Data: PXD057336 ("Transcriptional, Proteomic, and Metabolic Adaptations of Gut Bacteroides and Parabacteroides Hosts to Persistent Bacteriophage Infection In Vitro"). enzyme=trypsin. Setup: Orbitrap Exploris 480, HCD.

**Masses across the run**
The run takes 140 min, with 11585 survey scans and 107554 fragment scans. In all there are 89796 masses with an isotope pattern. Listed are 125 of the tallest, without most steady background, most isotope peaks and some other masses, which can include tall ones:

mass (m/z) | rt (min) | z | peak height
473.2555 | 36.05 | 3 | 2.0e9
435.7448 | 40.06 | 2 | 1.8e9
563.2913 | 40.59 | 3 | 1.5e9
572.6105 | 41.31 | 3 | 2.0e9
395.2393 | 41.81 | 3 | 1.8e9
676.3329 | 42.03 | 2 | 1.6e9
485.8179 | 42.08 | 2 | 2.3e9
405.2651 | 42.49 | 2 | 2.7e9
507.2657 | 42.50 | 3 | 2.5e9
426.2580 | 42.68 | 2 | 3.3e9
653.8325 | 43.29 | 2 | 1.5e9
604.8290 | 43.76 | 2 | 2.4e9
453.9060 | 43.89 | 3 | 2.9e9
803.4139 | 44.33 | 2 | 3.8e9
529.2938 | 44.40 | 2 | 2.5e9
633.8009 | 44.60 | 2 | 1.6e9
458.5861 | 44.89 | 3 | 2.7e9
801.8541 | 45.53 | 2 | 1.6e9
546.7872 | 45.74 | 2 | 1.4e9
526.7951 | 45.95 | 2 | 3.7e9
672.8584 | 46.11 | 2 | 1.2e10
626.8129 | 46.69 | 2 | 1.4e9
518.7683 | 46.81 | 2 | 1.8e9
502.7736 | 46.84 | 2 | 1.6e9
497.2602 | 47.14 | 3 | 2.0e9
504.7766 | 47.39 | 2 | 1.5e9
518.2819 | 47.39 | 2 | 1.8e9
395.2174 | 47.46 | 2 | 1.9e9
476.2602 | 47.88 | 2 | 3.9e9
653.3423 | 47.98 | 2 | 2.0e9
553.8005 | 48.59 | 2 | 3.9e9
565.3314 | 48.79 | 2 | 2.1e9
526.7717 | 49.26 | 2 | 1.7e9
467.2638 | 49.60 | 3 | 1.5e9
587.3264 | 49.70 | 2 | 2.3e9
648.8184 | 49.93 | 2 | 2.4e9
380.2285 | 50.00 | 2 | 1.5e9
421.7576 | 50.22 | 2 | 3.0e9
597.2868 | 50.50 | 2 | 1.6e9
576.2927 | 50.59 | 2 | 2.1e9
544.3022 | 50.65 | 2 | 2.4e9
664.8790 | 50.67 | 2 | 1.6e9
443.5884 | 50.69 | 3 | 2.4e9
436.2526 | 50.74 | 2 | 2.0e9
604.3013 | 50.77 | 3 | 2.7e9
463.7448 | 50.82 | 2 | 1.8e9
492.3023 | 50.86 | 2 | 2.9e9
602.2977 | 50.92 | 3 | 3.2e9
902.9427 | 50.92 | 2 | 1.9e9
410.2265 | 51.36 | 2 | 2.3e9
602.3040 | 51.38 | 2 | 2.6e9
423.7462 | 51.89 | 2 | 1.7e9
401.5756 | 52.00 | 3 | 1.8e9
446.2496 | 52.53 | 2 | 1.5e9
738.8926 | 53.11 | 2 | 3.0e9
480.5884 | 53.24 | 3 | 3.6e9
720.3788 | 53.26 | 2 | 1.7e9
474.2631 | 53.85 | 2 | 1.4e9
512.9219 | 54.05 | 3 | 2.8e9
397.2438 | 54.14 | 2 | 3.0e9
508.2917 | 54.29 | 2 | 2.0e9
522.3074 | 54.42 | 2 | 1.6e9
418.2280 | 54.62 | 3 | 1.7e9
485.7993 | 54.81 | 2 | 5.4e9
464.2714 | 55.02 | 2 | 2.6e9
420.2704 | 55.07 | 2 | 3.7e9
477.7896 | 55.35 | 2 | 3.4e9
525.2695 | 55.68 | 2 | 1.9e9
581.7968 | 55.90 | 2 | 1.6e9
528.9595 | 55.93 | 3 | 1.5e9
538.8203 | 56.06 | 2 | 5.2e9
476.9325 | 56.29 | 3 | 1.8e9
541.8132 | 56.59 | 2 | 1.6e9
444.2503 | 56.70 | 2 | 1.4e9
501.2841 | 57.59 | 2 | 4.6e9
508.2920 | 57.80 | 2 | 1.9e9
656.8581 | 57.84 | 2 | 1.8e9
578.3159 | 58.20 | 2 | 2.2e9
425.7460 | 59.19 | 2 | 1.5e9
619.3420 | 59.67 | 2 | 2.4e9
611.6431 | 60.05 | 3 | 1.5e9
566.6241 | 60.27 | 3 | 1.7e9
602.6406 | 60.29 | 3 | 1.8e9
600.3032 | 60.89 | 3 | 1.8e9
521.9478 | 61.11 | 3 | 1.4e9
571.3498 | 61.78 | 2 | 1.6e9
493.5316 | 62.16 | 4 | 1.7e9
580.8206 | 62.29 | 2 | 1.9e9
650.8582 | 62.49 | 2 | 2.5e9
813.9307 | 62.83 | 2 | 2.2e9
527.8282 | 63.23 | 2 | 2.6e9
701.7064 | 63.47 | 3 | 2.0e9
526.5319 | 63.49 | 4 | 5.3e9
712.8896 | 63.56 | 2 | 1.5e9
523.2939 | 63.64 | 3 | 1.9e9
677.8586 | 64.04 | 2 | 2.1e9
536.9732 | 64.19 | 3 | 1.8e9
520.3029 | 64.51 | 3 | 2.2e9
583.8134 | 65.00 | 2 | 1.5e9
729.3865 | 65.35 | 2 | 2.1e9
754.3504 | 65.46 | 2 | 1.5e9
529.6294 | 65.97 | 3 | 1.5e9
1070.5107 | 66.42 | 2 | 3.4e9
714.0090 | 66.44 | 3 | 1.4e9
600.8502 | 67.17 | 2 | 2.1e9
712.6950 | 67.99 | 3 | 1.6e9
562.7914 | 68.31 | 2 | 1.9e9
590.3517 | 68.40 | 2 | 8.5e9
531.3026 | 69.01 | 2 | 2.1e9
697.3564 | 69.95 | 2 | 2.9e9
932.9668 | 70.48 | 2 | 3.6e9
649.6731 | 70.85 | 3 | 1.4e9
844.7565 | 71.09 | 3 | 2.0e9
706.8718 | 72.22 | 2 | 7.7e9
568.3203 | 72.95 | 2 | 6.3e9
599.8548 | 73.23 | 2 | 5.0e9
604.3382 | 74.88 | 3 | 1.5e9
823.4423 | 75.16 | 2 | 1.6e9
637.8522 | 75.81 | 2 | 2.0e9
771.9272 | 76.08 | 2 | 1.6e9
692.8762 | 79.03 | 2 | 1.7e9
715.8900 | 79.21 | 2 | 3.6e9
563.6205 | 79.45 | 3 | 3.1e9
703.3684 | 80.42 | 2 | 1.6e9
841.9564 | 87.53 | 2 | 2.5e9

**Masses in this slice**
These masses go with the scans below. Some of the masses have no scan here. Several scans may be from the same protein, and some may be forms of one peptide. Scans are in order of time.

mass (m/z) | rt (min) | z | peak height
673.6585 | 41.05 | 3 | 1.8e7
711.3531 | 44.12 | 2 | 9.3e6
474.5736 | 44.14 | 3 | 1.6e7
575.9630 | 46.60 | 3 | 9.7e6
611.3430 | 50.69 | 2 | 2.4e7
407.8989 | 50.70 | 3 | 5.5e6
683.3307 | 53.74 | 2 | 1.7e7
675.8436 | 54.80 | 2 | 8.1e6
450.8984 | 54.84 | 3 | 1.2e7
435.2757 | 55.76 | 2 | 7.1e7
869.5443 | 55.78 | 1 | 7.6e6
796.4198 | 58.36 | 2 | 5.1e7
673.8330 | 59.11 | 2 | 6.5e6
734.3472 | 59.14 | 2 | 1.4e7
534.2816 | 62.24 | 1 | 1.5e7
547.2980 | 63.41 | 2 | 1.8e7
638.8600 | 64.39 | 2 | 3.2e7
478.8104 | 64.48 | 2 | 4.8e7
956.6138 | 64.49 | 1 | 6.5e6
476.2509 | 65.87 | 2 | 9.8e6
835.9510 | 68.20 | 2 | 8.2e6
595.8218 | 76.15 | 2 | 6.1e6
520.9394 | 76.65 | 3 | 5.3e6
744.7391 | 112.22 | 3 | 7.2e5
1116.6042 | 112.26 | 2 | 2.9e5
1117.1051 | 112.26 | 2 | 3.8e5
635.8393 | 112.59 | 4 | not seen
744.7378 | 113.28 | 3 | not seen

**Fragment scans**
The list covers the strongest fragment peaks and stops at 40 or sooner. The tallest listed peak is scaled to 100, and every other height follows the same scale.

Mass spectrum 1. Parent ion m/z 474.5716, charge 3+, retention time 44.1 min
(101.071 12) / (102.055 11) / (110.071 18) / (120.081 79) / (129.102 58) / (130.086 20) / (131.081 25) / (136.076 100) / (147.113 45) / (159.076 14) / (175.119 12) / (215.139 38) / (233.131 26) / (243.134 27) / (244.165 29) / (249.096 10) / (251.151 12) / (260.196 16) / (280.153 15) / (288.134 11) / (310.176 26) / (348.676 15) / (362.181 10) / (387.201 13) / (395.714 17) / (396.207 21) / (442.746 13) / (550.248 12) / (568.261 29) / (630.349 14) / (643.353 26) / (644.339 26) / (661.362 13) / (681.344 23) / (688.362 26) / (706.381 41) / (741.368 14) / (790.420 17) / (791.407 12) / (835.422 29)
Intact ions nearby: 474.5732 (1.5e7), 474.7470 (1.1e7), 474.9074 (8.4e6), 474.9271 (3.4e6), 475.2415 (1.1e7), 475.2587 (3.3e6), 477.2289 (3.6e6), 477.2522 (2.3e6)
Explained peaks: 147.113 [y1], 310.176 [y2], 568.261 [y4], 681.344 [y5], 741.368 [b6], 129.102 [y1-H2O], 130.086 [y1-NH3], 550.248 [y4-H2O], 396.207 [b3-H2O], 362.181 [b6-H2O 2+], 101.071 [immonium Q], 102.055 [immonium E], 110.071 [immonium H], 136.076 [immonium Y]
Leading candidate: YLHQQALEEYK
P(correct): 90%

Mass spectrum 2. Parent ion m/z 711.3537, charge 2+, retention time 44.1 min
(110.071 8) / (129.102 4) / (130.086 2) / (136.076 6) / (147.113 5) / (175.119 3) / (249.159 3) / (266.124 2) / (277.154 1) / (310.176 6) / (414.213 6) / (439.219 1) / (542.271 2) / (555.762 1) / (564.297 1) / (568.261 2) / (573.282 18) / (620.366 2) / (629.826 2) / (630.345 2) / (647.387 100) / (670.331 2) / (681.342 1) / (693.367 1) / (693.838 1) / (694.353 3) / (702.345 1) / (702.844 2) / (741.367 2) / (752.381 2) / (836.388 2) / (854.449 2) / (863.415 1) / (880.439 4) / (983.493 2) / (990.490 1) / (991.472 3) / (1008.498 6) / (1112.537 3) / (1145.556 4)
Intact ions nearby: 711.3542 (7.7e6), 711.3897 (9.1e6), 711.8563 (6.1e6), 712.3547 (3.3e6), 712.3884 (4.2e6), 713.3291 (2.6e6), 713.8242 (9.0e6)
The same neutral mass as scan 1, in a different charge state and at about the same time. Recurring here: that scan's b6, y1, y2, y4 and y5.
Explained peaks: 147.113 [y1], 310.176 [y2], 439.219 [y3], 568.261 [y4], 681.342 [y5], 752.381 [y6], 880.439 [y7], 1008.498 [y8], 1145.556 [y9], 573.282 [y9 2+], 629.826 [y10 2+], 277.154 [b2], 414.213 [b3], 542.271 [b4], 670.331 [b5], 741.367 [b6], 854.449 [b7], 983.493 [b8], 1112.537 [b9], 129.102 [y1-H2O], 130.086 [y1-NH3], 863.415 [y7-NH3], 990.490 [y8-H2O], 991.472 [y8-NH3], 249.159 [a2], 702.345 [precursor-H2O 2+], 702.844 [precursor-NH3 2+], 266.124 [internal HQ], 110.071 [immonium H], 136.076 [immonium Y]
Leading candidate: YLHQQALEEYK
P(correct): 99%

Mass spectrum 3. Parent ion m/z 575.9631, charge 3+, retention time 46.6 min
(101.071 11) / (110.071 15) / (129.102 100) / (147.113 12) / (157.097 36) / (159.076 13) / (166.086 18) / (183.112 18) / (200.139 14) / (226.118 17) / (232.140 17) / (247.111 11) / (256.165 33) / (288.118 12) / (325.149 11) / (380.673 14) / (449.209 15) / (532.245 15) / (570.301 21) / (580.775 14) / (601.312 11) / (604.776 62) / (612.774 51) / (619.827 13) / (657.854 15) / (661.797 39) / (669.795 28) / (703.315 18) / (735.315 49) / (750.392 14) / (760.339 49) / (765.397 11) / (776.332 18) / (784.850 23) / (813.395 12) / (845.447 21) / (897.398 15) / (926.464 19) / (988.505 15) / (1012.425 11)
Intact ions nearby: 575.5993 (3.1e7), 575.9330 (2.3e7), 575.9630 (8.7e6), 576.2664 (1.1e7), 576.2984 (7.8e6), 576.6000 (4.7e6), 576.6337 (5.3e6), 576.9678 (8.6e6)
Explained peaks: 988.505 [y9], 619.827 [y11 2+], 159.076 [b2], 288.118 [b3], 110.071 [immonium H]
Leading candidate: TGEVTHIAADELKGER
P(correct): 80%
Not ruled out: TGEVLTQNSPFYKNK - 10%
Another precursor seems to contribute: GVVM(+15.99)NPVDHPMGGGEGR [z=3] - 157.097 [b2], 232.140 [y2], 256.165 [b3], 532.245 [y6], 760.339 [y8], 897.398 [y9], 1012.425 [y10]

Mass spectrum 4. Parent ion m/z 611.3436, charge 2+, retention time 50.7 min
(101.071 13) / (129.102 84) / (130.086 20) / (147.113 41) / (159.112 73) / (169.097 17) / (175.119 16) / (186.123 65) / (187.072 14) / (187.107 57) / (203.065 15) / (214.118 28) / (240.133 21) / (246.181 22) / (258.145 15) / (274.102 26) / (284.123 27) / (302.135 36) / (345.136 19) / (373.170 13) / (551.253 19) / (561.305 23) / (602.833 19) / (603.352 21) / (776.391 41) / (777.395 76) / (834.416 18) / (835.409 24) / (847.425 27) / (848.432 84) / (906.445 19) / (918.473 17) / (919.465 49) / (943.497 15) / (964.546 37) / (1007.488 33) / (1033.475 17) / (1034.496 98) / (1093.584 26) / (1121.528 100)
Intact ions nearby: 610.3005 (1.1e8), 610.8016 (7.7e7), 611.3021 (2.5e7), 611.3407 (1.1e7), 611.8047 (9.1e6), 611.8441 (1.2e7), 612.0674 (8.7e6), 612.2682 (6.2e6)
Explained peaks: 147.113 [y1], 603.352 [y5], 964.546 [y8], 1093.584 [y9], 258.145 [b2], 129.102 [y1-H2O], 130.086 [y1-NH3], 240.133 [b2-H2O], 602.833 [precursor-NH3 2+], 101.071 [immonium Q]
Leading candidate: KETFLSQLQK
P(correct): 90%
Another precursor seems to contribute: VSDAASQWEVK [z=2] - 187.107 [b2], 246.181 [y2], 302.135 [b3], 373.170 [b4], 561.305 [y4], 776.391 [y6], 918.473 [y8]

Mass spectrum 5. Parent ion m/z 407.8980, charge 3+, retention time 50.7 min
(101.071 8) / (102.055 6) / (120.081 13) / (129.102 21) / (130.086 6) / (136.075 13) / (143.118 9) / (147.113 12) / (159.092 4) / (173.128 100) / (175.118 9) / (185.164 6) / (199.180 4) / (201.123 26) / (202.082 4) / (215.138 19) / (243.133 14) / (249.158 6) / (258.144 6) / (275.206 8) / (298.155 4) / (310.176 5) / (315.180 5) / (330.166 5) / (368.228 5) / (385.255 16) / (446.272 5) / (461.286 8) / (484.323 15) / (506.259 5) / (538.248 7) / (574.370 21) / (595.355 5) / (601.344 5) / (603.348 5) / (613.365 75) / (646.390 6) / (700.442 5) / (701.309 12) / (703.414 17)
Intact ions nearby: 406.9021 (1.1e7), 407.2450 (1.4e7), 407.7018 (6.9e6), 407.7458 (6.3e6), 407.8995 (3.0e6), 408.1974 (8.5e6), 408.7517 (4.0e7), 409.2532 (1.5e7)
The same neutral mass as scan 4, in a different charge state and at about the same time. The peaks in common include scan 4's b2, y1 and y5.
Explained peaks: 147.113 [y1], 603.348 [y5], 258.144 [b2], 506.259 [b4], 310.176 [b5 2+], 129.102 [y1-H2O], 130.086 [y1-NH3], 101.071 [immonium Q], 102.055 [immonium E], 120.081 [immonium F]
Leading candidate: KETFLSQLQK
P(correct): 90%
Another precursor seems to contribute: TVEVPLR [z=2] - 175.118 [y1], 201.123 [b2], 330.166 [b3], 385.255 [y3], 484.323 [y4], 613.365 [y5]

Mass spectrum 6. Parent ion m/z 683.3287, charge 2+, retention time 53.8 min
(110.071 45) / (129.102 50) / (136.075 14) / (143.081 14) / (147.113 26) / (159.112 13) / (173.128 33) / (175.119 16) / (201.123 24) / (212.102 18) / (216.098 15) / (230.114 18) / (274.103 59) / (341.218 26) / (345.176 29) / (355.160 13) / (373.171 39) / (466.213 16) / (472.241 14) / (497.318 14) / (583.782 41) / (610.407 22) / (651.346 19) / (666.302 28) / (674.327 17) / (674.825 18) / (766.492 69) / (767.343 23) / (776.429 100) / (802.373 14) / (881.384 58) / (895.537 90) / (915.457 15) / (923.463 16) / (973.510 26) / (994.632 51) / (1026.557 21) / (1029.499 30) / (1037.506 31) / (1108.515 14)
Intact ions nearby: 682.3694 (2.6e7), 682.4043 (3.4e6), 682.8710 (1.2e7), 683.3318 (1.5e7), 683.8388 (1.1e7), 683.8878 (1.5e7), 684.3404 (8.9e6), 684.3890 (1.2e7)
Explained peaks: 147.113 [y1], 466.213 [y4], 666.302 [y6], 767.343 [y7], 881.384 [y8], 1108.515 [y10], 355.160 [b4-NH3], 129.102 [a2], 674.327 [precursor-H2O 2+], 674.825 [precursor-H2O 2+ 13C]
Leading candidate: VGTNLNTAEMGMK
P(correct): 99%
Another precursor seems to contribute: TGDVVEGVIRPPK [z=2] - 274.103 [b3], 341.218 [y3], 373.171 [b4], 472.241 [b5], 497.318 [y4], 610.407 [y5], 766.492 [y7], 895.537 [y8], 1026.557 [b10]

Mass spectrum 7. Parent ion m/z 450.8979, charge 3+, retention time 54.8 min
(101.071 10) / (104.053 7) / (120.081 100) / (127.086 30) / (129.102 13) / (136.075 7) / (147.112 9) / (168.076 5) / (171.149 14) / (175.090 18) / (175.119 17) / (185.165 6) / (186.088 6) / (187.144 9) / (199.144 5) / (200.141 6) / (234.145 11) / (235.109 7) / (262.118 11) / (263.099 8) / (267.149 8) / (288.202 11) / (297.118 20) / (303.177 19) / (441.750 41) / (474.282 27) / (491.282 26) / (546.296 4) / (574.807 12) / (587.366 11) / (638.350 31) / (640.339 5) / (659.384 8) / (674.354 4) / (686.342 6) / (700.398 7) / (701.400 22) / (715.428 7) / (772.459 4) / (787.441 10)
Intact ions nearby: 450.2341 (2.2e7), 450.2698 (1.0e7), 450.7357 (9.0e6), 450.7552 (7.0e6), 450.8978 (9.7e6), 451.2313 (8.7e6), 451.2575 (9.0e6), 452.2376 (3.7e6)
Explained peaks: 175.119 [y1], 303.177 [y2], 546.296 [y4], 659.384 [y5], 787.441 [y6], 574.807 [y9 2+], 175.090 [a2], 101.071 [immonium Q], 104.053 [immonium M], 120.081 [immonium F]
Leading candidate: AMDFVQLKDQR
P(correct): 99%

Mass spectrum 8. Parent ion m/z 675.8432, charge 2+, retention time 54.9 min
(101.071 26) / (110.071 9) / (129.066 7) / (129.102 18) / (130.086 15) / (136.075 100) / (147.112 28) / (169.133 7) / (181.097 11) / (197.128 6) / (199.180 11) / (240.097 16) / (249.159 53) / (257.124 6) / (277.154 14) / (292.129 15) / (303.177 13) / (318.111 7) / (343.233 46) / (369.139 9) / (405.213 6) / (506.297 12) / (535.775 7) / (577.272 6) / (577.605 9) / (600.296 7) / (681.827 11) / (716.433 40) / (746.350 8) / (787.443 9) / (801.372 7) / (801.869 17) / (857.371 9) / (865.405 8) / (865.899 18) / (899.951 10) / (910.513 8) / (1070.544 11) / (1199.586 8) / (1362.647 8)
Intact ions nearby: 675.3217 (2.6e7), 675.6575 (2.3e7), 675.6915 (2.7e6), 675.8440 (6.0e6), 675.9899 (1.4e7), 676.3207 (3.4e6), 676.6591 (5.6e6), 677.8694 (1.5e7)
Explained peaks: 303.177 [y2], 787.443 [y6], 318.111 [b3], 101.071 [immonium Q]
Leading candidate: AMDFVQLKDQR
P(correct): 90%
Another precursor seems to contribute: IYQQEYEC(+57.02)GHPLYPVK [z=3] - 147.112 [y1], 277.154 [b2], 343.233 [y3], 405.213 [b3], 506.297 [y4], 716.433 [y6], 910.513 [y8], 1070.544 [y9], 1199.586 [y10], 1362.647 [y11]

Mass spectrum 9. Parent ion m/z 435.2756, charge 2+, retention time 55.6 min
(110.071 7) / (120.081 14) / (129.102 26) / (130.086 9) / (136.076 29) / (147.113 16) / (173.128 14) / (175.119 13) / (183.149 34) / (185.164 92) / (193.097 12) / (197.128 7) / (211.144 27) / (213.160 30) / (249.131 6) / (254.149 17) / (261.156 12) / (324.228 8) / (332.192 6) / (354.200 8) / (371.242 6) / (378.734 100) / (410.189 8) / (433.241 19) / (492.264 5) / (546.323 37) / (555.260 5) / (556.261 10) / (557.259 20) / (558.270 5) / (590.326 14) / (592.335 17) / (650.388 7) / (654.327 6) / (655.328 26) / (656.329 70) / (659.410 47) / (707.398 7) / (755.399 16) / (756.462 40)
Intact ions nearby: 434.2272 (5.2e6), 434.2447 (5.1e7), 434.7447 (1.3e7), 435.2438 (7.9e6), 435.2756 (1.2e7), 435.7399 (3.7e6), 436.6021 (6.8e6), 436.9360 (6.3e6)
Explained peaks: 147.113 [y1], 332.192 [y3], 433.241 [y4], 546.323 [y5], 659.410 [y6], 756.462 [y7], 378.734 [y7 2+], 211.144 [b2], 324.228 [b3], 129.102 [y1-H2O], 130.086 [y1-NH3], 183.149 [a2]
Leading candidate: LPLLTGQK
P(correct): 99%

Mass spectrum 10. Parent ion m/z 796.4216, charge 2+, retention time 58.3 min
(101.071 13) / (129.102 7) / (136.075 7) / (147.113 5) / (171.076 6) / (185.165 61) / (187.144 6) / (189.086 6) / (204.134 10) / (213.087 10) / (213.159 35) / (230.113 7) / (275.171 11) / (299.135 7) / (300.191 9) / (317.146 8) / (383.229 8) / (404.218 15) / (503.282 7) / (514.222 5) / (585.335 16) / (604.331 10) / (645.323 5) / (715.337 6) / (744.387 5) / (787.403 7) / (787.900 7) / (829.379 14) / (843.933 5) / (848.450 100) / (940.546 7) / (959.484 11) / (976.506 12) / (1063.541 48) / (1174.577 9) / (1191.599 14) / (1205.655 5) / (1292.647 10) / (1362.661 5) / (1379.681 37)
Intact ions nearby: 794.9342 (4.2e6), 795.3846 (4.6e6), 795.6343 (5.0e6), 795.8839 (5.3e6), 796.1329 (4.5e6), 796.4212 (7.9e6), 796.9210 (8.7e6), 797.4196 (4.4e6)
Explained peaks: 147.113 [y1], 204.134 [y2], 275.171 [y3], 404.218 [y4], 503.282 [y5], 604.331 [y6], 848.450 [y8], 976.506 [y9], 1063.541 [y10], 1191.599 [y11], 1292.647 [y12], 1379.681 [y13], 213.159 [b2], 300.191 [b3], 744.387 [b7], 129.102 [y1-H2O], 959.484 [y9-NH3], 1174.577 [y11-NH3], 1362.661 [y13-NH3], 383.229 [b4-H2O], 185.165 [a2], 787.900 [precursor-NH3 2+], 171.076 [internal ST-H2O], 189.086 [internal ST], 230.113 [internal TQ], 299.135 [internal STQ-H2O], 317.146 [internal STQ], 645.323 [internal PFTVEA], 101.071 [immonium Q]
Leading candidate: VISTQSQPFTVEAGK
P(correct): 99%

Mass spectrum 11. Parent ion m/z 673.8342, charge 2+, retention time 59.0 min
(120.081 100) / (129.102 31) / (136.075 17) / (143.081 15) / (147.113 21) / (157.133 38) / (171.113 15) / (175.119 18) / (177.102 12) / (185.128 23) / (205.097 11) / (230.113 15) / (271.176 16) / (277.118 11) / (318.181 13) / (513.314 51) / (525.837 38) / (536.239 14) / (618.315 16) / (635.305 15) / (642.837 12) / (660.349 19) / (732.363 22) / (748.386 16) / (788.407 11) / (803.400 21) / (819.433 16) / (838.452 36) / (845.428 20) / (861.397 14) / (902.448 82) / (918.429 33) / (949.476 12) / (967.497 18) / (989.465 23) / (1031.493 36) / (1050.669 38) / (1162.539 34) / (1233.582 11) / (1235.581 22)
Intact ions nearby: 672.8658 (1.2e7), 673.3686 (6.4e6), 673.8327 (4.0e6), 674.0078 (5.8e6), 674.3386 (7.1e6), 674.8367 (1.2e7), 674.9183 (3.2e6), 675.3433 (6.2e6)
Explained peaks: 147.113 [y1], 536.239 [y4], 635.305 [y5], 748.386 [y6], 819.433 [y7], 1162.539 [y11], 1233.582 [y12], 185.128 [b2], 129.102 [y1-H2O], 157.133 [a2]
Leading candidate: LAGGNDALVEEMK
P(correct): 99%
Another precursor seems to contribute: IDKNSIFAAAADANSNQAAK [z=3] - 732.363 [y7], 803.400 [y8], 918.429 [y9], 989.465 [y10]

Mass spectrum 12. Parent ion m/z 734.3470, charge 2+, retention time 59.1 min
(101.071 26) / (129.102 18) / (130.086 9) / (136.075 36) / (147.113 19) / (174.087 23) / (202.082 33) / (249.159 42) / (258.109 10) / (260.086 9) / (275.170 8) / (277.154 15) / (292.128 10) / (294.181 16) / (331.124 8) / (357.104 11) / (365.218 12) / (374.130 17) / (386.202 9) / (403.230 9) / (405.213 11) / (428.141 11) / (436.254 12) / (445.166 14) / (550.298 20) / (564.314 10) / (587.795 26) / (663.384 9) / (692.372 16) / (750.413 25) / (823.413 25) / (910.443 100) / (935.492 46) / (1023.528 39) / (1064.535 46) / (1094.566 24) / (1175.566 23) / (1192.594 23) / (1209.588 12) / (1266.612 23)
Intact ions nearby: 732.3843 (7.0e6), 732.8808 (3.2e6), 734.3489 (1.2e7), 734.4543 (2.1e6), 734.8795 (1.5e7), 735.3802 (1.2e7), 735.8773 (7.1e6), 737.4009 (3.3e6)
Explained peaks: 147.113 [y1], 294.181 [y2], 365.218 [y3], 436.254 [y4], 564.314 [y5], 692.372 [y6], 823.413 [y7], 910.443 [y8], 1023.528 [y9], 1094.566 [y10], 1209.588 [y11], 1266.612 [y12], 202.082 [b2], 374.130 [b4], 445.166 [b5], 129.102 [y1-H2O], 130.086 [y1-NH3], 277.154 [y2-NH3], 357.104 [b4-NH3], 428.141 [b5-NH3], 174.087 [a2], 260.086 [internal SGD], 331.124 [internal SGDA], 101.071 [immonium Q]
Leading candidate: NSGDALSMQQAAFK
P(correct): 99%
Another precursor seems to contribute: LYQEGQSLFQQK [z=2] - 275.170 [y2], 403.230 [y3], 405.213 [b3], 550.298 [y4], 663.384 [y5], 750.413 [y6], 935.492 [y8], 1064.535 [y9], 1192.594 [y10]

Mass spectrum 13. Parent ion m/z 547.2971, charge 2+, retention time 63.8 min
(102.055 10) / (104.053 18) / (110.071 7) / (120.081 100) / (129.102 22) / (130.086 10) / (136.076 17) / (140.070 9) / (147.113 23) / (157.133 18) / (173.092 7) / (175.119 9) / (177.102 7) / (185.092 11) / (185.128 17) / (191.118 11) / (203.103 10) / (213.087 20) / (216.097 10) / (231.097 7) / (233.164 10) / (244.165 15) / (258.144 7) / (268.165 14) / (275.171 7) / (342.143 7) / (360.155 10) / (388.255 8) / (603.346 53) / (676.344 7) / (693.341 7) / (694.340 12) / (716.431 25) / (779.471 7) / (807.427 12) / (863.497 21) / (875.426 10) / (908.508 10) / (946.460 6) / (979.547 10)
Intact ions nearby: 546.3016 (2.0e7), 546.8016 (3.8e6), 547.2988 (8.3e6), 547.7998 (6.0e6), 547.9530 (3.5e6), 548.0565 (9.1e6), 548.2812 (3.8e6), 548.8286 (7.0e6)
Explained peaks: 147.113 [y1], 275.171 [y2], 388.255 [y3], 603.346 [y5], 716.431 [y6], 863.497 [y7], 231.097 [b2], 129.102 [y1-H2O], 130.086 [y1-NH3], 258.144 [y2-NH3], 213.087 [b2-H2O], 360.155 [b3-H2O], 102.055 [a1], 203.103 [a2], 216.097 [internal SQ], 120.081 [immonium F]
Leading candidate: ETFLSQLQK
P(correct): 99%

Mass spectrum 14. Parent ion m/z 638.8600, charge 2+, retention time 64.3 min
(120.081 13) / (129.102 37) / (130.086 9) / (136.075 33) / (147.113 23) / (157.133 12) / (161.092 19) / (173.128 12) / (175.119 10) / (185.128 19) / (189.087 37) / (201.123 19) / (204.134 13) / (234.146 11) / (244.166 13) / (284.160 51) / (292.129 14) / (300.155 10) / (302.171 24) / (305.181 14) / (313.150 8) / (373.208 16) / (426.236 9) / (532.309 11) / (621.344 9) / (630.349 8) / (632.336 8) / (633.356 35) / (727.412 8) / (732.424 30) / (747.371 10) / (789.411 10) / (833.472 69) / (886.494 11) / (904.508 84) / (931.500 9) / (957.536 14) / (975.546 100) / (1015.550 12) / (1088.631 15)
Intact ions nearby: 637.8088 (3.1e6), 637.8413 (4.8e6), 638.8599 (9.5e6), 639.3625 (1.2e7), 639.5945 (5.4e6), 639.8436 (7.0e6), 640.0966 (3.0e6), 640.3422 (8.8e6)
Explained peaks: 147.113 [y1], 204.134 [y2], 305.181 [y3], 532.309 [y5], 633.356 [y6], 732.424 [y7], 833.472 [y8], 904.508 [y9], 975.546 [y10], 1088.631 [y11], 189.087 [b2], 302.171 [b3], 373.208 [b4], 129.102 [y1-H2O], 130.086 [y1-NH3], 886.494 [y9-H2O], 957.536 [y10-H2O], 284.160 [b3-H2O], 426.236 [b5-H2O], 161.092 [a2], 630.349 [precursor-NH3 2+], 157.133 [internal IA-CO], 173.128 [internal SI-CO], 185.128 [internal IA], 201.123 [internal SI]
Leading candidate: TSIAATVTNLTGK
P(correct): 99%

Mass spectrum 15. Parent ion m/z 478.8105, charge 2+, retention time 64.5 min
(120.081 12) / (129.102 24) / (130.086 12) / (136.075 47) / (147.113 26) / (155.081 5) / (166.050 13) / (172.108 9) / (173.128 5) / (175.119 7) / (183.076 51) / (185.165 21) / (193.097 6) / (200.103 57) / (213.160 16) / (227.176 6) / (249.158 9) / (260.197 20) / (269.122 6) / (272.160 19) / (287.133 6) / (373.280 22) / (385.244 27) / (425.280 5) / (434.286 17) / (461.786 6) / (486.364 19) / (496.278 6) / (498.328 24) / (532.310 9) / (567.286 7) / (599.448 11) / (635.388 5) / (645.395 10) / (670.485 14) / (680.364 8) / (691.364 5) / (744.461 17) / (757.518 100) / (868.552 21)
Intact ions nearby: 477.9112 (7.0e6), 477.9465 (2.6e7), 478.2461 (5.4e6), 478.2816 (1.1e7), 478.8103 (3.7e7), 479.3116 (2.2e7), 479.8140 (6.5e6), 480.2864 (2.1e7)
Explained peaks: 147.113 [y1], 260.197 [y2], 373.280 [y3], 486.364 [y4], 599.448 [y5], 670.485 [y6], 757.518 [y7], 200.103 [b2], 287.133 [b3], 129.102 [y1-H2O], 130.086 [y1-NH3], 868.552 [y8-NH3], 434.286 [y8-H2O 2+], 183.076 [b2-NH3], 269.122 [b3-H2O], 172.108 [a2], 227.176 [internal II], 272.160 [internal SAI], 385.244 [internal SAII]
Leading candidate: AQSAIILLK
P(correct): 99%

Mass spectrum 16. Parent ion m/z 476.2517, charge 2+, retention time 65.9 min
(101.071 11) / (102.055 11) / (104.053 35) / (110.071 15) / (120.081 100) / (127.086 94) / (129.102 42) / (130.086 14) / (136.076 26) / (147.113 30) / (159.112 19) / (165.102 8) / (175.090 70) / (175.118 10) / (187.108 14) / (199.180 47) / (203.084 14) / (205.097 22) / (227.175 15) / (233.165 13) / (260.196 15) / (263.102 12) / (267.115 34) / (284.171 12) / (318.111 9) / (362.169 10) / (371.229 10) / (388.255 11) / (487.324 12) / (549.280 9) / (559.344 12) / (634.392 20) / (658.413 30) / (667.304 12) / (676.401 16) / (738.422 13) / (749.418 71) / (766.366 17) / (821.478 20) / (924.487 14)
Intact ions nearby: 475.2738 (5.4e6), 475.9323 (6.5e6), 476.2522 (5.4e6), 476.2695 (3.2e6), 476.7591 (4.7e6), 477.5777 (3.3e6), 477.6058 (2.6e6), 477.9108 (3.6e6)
Relative to scan 7, this peptide measures about 399.18 Da lighter. Moved by the same mass: that scan's y4 to 147.113 (y1 here), y5 to 260.196 (y2 here), y6 to 388.255 (y3 here).
Explained peaks: 147.113 [y1], 260.196 [y2], 388.255 [y3], 487.324 [y4], 634.392 [y5], 749.418 [y6], 203.084 [b2], 318.111 [b3], 129.102 [y1-H2O], 130.086 [y1-NH3], 371.229 [y3-NH3], 175.090 [a2], 263.102 [internal DF], 362.169 [internal DFV], 101.071 [immonium Q], 104.053 [immonium M], 120.081 [immonium F]
Leading candidate: AMDFVQLK
P(correct): 99%

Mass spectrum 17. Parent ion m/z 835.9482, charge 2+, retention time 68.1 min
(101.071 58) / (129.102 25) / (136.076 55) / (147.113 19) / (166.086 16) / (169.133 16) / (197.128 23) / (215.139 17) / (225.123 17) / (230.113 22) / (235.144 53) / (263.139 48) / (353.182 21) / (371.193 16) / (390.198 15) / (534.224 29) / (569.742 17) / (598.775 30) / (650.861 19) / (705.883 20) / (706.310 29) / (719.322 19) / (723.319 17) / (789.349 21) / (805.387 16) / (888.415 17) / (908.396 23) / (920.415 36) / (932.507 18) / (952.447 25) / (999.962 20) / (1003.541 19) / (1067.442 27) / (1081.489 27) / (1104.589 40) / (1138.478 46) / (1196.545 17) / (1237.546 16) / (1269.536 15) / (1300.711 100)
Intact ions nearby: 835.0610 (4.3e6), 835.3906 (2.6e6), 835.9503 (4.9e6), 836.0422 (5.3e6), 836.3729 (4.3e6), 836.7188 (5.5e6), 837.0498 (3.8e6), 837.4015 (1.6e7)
Explained peaks: 147.113 [y1], 932.507 [y9], 1003.541 [y10], 1104.589 [y11], 1300.711 [y13], 650.861 [y13 2+], 371.193 [b3], 129.102 [y1-H2O], 705.883 [y14-H2O 2+], 225.123 [b2-H2O], 353.182 [b3-H2O], 215.139 [a2], 101.071 [immonium Q]
Leading candidate: ELQPVTATTQLAVGDK
P(correct): 90%

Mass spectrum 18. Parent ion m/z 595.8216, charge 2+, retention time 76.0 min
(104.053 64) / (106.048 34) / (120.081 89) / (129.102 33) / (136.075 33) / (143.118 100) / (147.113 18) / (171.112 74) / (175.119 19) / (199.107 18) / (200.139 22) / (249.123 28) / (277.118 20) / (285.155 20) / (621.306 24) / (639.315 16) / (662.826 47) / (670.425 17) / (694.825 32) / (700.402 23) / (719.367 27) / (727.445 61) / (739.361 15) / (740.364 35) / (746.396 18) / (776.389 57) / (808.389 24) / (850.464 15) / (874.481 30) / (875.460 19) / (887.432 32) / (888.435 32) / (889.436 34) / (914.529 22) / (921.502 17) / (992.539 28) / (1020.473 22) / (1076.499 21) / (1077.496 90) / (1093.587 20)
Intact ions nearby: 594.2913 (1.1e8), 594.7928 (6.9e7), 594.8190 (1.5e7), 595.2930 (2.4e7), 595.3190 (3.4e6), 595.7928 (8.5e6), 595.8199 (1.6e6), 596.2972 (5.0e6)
Explained peaks: 175.119 [y1], 700.402 [y6], 914.529 [y8], 277.118 [b2], 719.367 [b6], 249.123 [a2], 120.081 [immonium F]
Leading candidate: FETIDLPVTR
P(correct): 90%

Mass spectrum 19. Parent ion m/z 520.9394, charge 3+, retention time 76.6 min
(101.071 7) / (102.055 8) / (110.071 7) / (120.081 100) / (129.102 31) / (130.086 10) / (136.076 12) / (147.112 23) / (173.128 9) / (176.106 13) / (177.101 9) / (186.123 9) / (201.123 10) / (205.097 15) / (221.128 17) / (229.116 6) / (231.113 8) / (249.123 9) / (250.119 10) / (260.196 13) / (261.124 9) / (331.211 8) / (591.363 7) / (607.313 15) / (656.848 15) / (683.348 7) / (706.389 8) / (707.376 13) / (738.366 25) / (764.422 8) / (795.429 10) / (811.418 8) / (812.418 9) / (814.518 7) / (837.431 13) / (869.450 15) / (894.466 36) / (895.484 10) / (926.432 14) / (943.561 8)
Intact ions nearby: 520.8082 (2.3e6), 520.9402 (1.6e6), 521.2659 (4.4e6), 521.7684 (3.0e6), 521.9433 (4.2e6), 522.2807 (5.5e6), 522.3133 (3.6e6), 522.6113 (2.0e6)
Explained peaks: 331.211 [y3], 591.363 [y5], 706.389 [y6], 869.450 [y7], 607.313 [y10 2+], 656.848 [y11 2+], 707.376 [y12 2+], 249.123 [b2], 231.113 [b2-H2O], 221.128 [a2], 120.081 [immonium F], 136.076 [immonium Y]
Leading candidate: FTVTDKYDFLGVR
P(correct): 99%

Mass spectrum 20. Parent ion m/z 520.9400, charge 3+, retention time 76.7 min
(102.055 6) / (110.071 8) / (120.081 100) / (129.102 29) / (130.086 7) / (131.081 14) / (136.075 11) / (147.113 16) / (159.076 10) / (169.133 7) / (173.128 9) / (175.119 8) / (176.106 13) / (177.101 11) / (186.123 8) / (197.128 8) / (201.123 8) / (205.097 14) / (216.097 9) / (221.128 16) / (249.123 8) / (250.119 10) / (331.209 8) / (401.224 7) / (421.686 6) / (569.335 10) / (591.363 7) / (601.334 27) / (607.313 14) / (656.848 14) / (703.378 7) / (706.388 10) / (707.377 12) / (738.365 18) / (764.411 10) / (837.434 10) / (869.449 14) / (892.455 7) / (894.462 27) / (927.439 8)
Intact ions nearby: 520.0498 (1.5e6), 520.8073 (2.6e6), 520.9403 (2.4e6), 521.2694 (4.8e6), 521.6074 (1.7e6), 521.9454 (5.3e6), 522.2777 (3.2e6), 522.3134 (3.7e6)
The same precursor as scan 19 and at about the same time. Recurring here: that scan's b2, y3, y5, y6, y7, y10 2+, y11 2+ and y12 2+.
Explained peaks: 175.119 [y1], 331.209 [y3], 591.363 [y5], 706.388 [y6], 869.449 [y7], 607.313 [y10 2+], 656.848 [y11 2+], 707.377 [y12 2+], 249.123 [b2], 221.128 [a2], 173.128 [internal TV-CO], 201.123 [internal TV], 120.081 [immonium F], 136.075 [immonium Y]
Leading candidate: FTVTDKYDFLGVR
P(correct): 99%

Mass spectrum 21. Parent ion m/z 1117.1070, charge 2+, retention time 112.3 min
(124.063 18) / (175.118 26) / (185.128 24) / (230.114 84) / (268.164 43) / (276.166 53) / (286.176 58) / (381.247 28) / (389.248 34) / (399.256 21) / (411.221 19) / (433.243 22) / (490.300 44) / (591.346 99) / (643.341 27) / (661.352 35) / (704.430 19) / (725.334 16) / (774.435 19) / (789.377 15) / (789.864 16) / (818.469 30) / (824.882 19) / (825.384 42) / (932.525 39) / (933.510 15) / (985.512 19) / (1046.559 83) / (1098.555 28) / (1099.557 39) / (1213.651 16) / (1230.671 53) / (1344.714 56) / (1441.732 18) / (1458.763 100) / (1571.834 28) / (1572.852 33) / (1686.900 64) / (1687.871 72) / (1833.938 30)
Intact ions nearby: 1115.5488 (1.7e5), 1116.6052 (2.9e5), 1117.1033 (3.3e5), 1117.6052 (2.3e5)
Explained peaks: 175.118 [y1], 276.166 [y2], 389.248 [y3], 490.300 [y4], 591.346 [y5], 704.430 [y6], 818.469 [y7], 932.525 [y8], 1046.559 [y9], 1230.671 [y11], 1344.714 [y12], 1458.763 [y13], 1571.834 [y14], 1686.900 [y15], 1833.938 [y16], 185.128 [b2], 286.176 [b3], 399.256 [b4], 661.352 [b6], 774.435 [b7], 1213.651 [y11-NH3], 1441.732 [y13-NH3], 268.164 [b3-H2O], 381.247 [b4-H2O], 643.341 [b6-H2O], 985.512 [b9-NH3], 433.243 [internal ATLF]
Leading candidate: IATLFDLNNLANNNITTLTR picked at isotope +1
P(correct): 99%

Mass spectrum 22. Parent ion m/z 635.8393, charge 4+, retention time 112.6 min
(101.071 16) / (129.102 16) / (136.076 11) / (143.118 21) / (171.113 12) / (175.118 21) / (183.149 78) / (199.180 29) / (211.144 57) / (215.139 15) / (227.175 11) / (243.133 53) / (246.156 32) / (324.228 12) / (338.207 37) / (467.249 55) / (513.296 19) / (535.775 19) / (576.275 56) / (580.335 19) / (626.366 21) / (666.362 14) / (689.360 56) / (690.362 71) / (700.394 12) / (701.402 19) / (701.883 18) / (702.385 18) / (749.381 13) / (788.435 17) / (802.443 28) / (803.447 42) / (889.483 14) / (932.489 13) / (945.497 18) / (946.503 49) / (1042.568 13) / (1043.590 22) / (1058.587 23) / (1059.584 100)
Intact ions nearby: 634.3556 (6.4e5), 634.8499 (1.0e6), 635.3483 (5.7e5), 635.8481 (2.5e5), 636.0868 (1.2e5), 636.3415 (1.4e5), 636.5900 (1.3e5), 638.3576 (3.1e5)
Explained peaks: no ion series assigned
Leading candidate: unassigned

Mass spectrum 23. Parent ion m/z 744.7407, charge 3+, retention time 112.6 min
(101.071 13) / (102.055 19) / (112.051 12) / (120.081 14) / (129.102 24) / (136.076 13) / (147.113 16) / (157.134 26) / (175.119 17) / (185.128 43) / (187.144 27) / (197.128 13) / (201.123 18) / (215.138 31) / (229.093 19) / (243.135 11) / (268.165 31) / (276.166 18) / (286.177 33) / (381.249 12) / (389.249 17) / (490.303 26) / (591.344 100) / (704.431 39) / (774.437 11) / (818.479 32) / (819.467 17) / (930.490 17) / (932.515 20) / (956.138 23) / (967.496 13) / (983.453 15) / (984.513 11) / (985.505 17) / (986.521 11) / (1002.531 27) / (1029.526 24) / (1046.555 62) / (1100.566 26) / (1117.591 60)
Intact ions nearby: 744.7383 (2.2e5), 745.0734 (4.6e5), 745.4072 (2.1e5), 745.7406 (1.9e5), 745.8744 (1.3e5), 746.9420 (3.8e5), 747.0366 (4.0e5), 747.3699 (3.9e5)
Explained peaks: 175.119 [y1], 276.166 [y2], 389.249 [y3], 490.303 [y4], 591.344 [y5], 704.431 [y6], 818.479 [y7], 932.515 [y8], 1046.555 [y9], 1117.591 [y10], 185.128 [b2], 286.177 [b3], 774.437 [b7], 1002.531 [b9], 1029.526 [y9-NH3], 1100.566 [y10-NH3], 268.165 [b3-H2O], 381.249 [b4-H2O], 984.513 [b9-H2O], 985.505 [b9-NH3], 157.134 [a2], 187.144 [internal TL-CO], 197.128 [internal TL-H2O], 215.138 [internal TL], 229.093 [internal NN], 120.081 [immonium F]
Leading candidate: IATLFDLNNLANNNITTLTR
P(correct): 99%

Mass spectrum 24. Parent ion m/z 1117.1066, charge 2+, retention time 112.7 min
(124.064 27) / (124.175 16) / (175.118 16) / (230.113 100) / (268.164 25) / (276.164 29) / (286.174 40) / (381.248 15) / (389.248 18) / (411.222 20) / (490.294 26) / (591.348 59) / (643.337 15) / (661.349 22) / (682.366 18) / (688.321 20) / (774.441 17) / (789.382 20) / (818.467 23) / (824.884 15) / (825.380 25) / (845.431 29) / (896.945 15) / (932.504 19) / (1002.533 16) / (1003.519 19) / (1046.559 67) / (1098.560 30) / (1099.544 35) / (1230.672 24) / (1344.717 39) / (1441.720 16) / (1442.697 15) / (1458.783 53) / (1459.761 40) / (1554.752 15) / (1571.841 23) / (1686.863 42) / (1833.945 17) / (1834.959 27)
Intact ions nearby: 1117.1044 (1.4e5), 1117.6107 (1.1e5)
Explained peaks: 175.118 [y1], 276.164 [y2], 389.248 [y3], 490.294 [y4], 591.348 [y5], 818.467 [y7], 932.504 [y8], 1046.559 [y9], 1230.672 [y11], 1344.717 [y12], 1571.841 [y14], 1686.863 [y15], 1833.945 [y16], 286.174 [b3], 661.349 [b6], 774.441 [b7], 1002.533 [b9], 1441.720 [y13-NH3], 268.164 [b3-H2O], 381.248 [b4-H2O], 643.337 [b6-H2O], 1098.560 [b10-NH3], 1834.959 [y16 13C]
Leading candidate: IATLFDLNNLANNNITTLTR picked at isotope +1
P(correct): 99%

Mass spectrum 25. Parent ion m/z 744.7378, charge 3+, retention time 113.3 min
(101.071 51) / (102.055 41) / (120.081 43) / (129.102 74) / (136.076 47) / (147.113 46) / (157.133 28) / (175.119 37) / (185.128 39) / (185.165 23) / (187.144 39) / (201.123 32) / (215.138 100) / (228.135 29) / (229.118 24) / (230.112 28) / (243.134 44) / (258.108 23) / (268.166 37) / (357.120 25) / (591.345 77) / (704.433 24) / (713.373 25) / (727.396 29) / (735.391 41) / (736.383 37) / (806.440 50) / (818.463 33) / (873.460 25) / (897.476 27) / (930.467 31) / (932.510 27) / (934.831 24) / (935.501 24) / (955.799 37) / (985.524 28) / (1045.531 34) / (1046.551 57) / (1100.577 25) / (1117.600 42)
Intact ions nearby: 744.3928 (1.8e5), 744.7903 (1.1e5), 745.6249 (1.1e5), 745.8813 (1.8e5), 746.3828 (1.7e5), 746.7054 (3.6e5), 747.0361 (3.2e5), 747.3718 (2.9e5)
The same precursor as scan 23. Recurring here: scan 23's b2, y1, y5, y6, y7, y8, y9 and y10.
Explained peaks: 175.119 [y1], 591.345 [y5], 704.433 [y6], 818.463 [y7], 932.510 [y8], 1046.551 [y9], 1117.600 [y10], 185.128 [b2], 1100.577 [y10-NH3], 268.166 [b3-H2O], 157.133 [a2], 120.081 [immonium F]
Leading candidate: IATLFDLNNLANNNITTLTR
P(correct): 90%

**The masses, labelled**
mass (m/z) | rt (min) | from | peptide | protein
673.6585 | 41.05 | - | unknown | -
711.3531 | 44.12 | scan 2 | YLHQQALEEYK | Alpha-2-macroglobulin (A0AAQ0LQL7)
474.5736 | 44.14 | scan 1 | YLHQQALEEYK | Alpha-2-macroglobulin (A0AAQ0LQL7)
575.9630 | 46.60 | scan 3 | TGEVTHIAADELKGER (uncertain) | histidine kinase (A0A4Q5HFF5), if the peptide is right
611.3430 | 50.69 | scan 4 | KETFLSQLQK | Alpha-2-macroglobulin (A0AAQ0LQL7)
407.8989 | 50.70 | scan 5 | KETFLSQLQK | Alpha-2-macroglobulin (A0AAQ0LQL7)
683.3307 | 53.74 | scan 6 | VGTNLNTAEMGMK | Alpha-2-macroglobulin (A0AAQ0LQL7)
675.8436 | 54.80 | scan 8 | AMDFVQLKDQR | Alpha-2-macroglobulin (A0AAQ0LQL7)
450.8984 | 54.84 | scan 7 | AMDFVQLKDQR | Alpha-2-macroglobulin (A0AAQ0LQL7)
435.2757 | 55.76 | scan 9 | LPLLTGQK | Alpha-2-macroglobulin (A0AAQ0LQL7)
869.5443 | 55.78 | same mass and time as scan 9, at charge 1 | LPLLTGQK | Alpha-2-macroglobulin (A0AAQ0LQL7)
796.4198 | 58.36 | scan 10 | VISTQSQPFTVEAGK | Alpha-2-macroglobulin (A0AAQ0LQL7)
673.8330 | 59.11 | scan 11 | LAGGNDALVEEMK | Alpha-2-macroglobulin (A0AAQ0LQL7)
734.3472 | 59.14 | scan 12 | NSGDALSMQQAAFK | Alpha-2-macroglobulin (A0AAQ0LQL7)
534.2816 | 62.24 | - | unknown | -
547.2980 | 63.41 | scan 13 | ETFLSQLQK | Alpha-2-macroglobulin (A0AAQ0LQL7)
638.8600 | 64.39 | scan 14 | TSIAATVTNLTGK | Alpha-2-macroglobulin (A0AAQ0LQL7)
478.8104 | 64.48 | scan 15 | AQSAIILLK | Alpha-2-macroglobulin (A0AAQ0LQL7)
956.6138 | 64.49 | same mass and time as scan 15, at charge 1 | AQSAIILLK | Alpha-2-macroglobulin (A0AAQ0LQL7)
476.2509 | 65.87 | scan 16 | AMDFVQLK | Alpha-2-macroglobulin (A0AAQ0LQL7)
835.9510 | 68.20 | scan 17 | ELQPVTATTQLAVGDK | Alpha-2-macroglobulin (A0AAQ0LQL7)
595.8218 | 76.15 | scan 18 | FETIDLPVTR | histidine kinase (A0A4Q5HFF5)
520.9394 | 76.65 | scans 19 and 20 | FTVTDKYDFLGVR | Alpha-2-macroglobulin (A0AAQ0LQL7)
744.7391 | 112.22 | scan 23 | IATLFDLNNLANNNITTLTR | Alpha-2-macroglobulin (A0AAQ0LQL7)
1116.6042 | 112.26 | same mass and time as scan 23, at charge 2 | IATLFDLNNLANNNITTLTR | Alpha-2-macroglobulin (A0AAQ0LQL7)
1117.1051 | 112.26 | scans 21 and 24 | IATLFDLNNLANNNITTLTR picked at isotope +1 | Alpha-2-macroglobulin (A0AAQ0LQL7)
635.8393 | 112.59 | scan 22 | unknown | -
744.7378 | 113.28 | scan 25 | IATLFDLNNLANNNITTLTR | Alpha-2-macroglobulin (A0AAQ0LQL7)

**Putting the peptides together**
- Scans 1, 2, 4, 5, 6, 7, 8, 9, 10, 11, 12, 13, 14, 15, 16, 17, 19, 20, 21, 23, 24 and 25: 15 peptides of Alpha-2-macroglobulin (DWX27_08205, A0AAQ0LQL7, Bacteroides intestinalis). These scans cover residues 1232-1244, 1262-1276, 1284-1296, 1419-1428, 1456-1475, 1509-1541, 1589-1610, 1664-1676, 1806-1821 and 1833-1843 of its 1926 residues.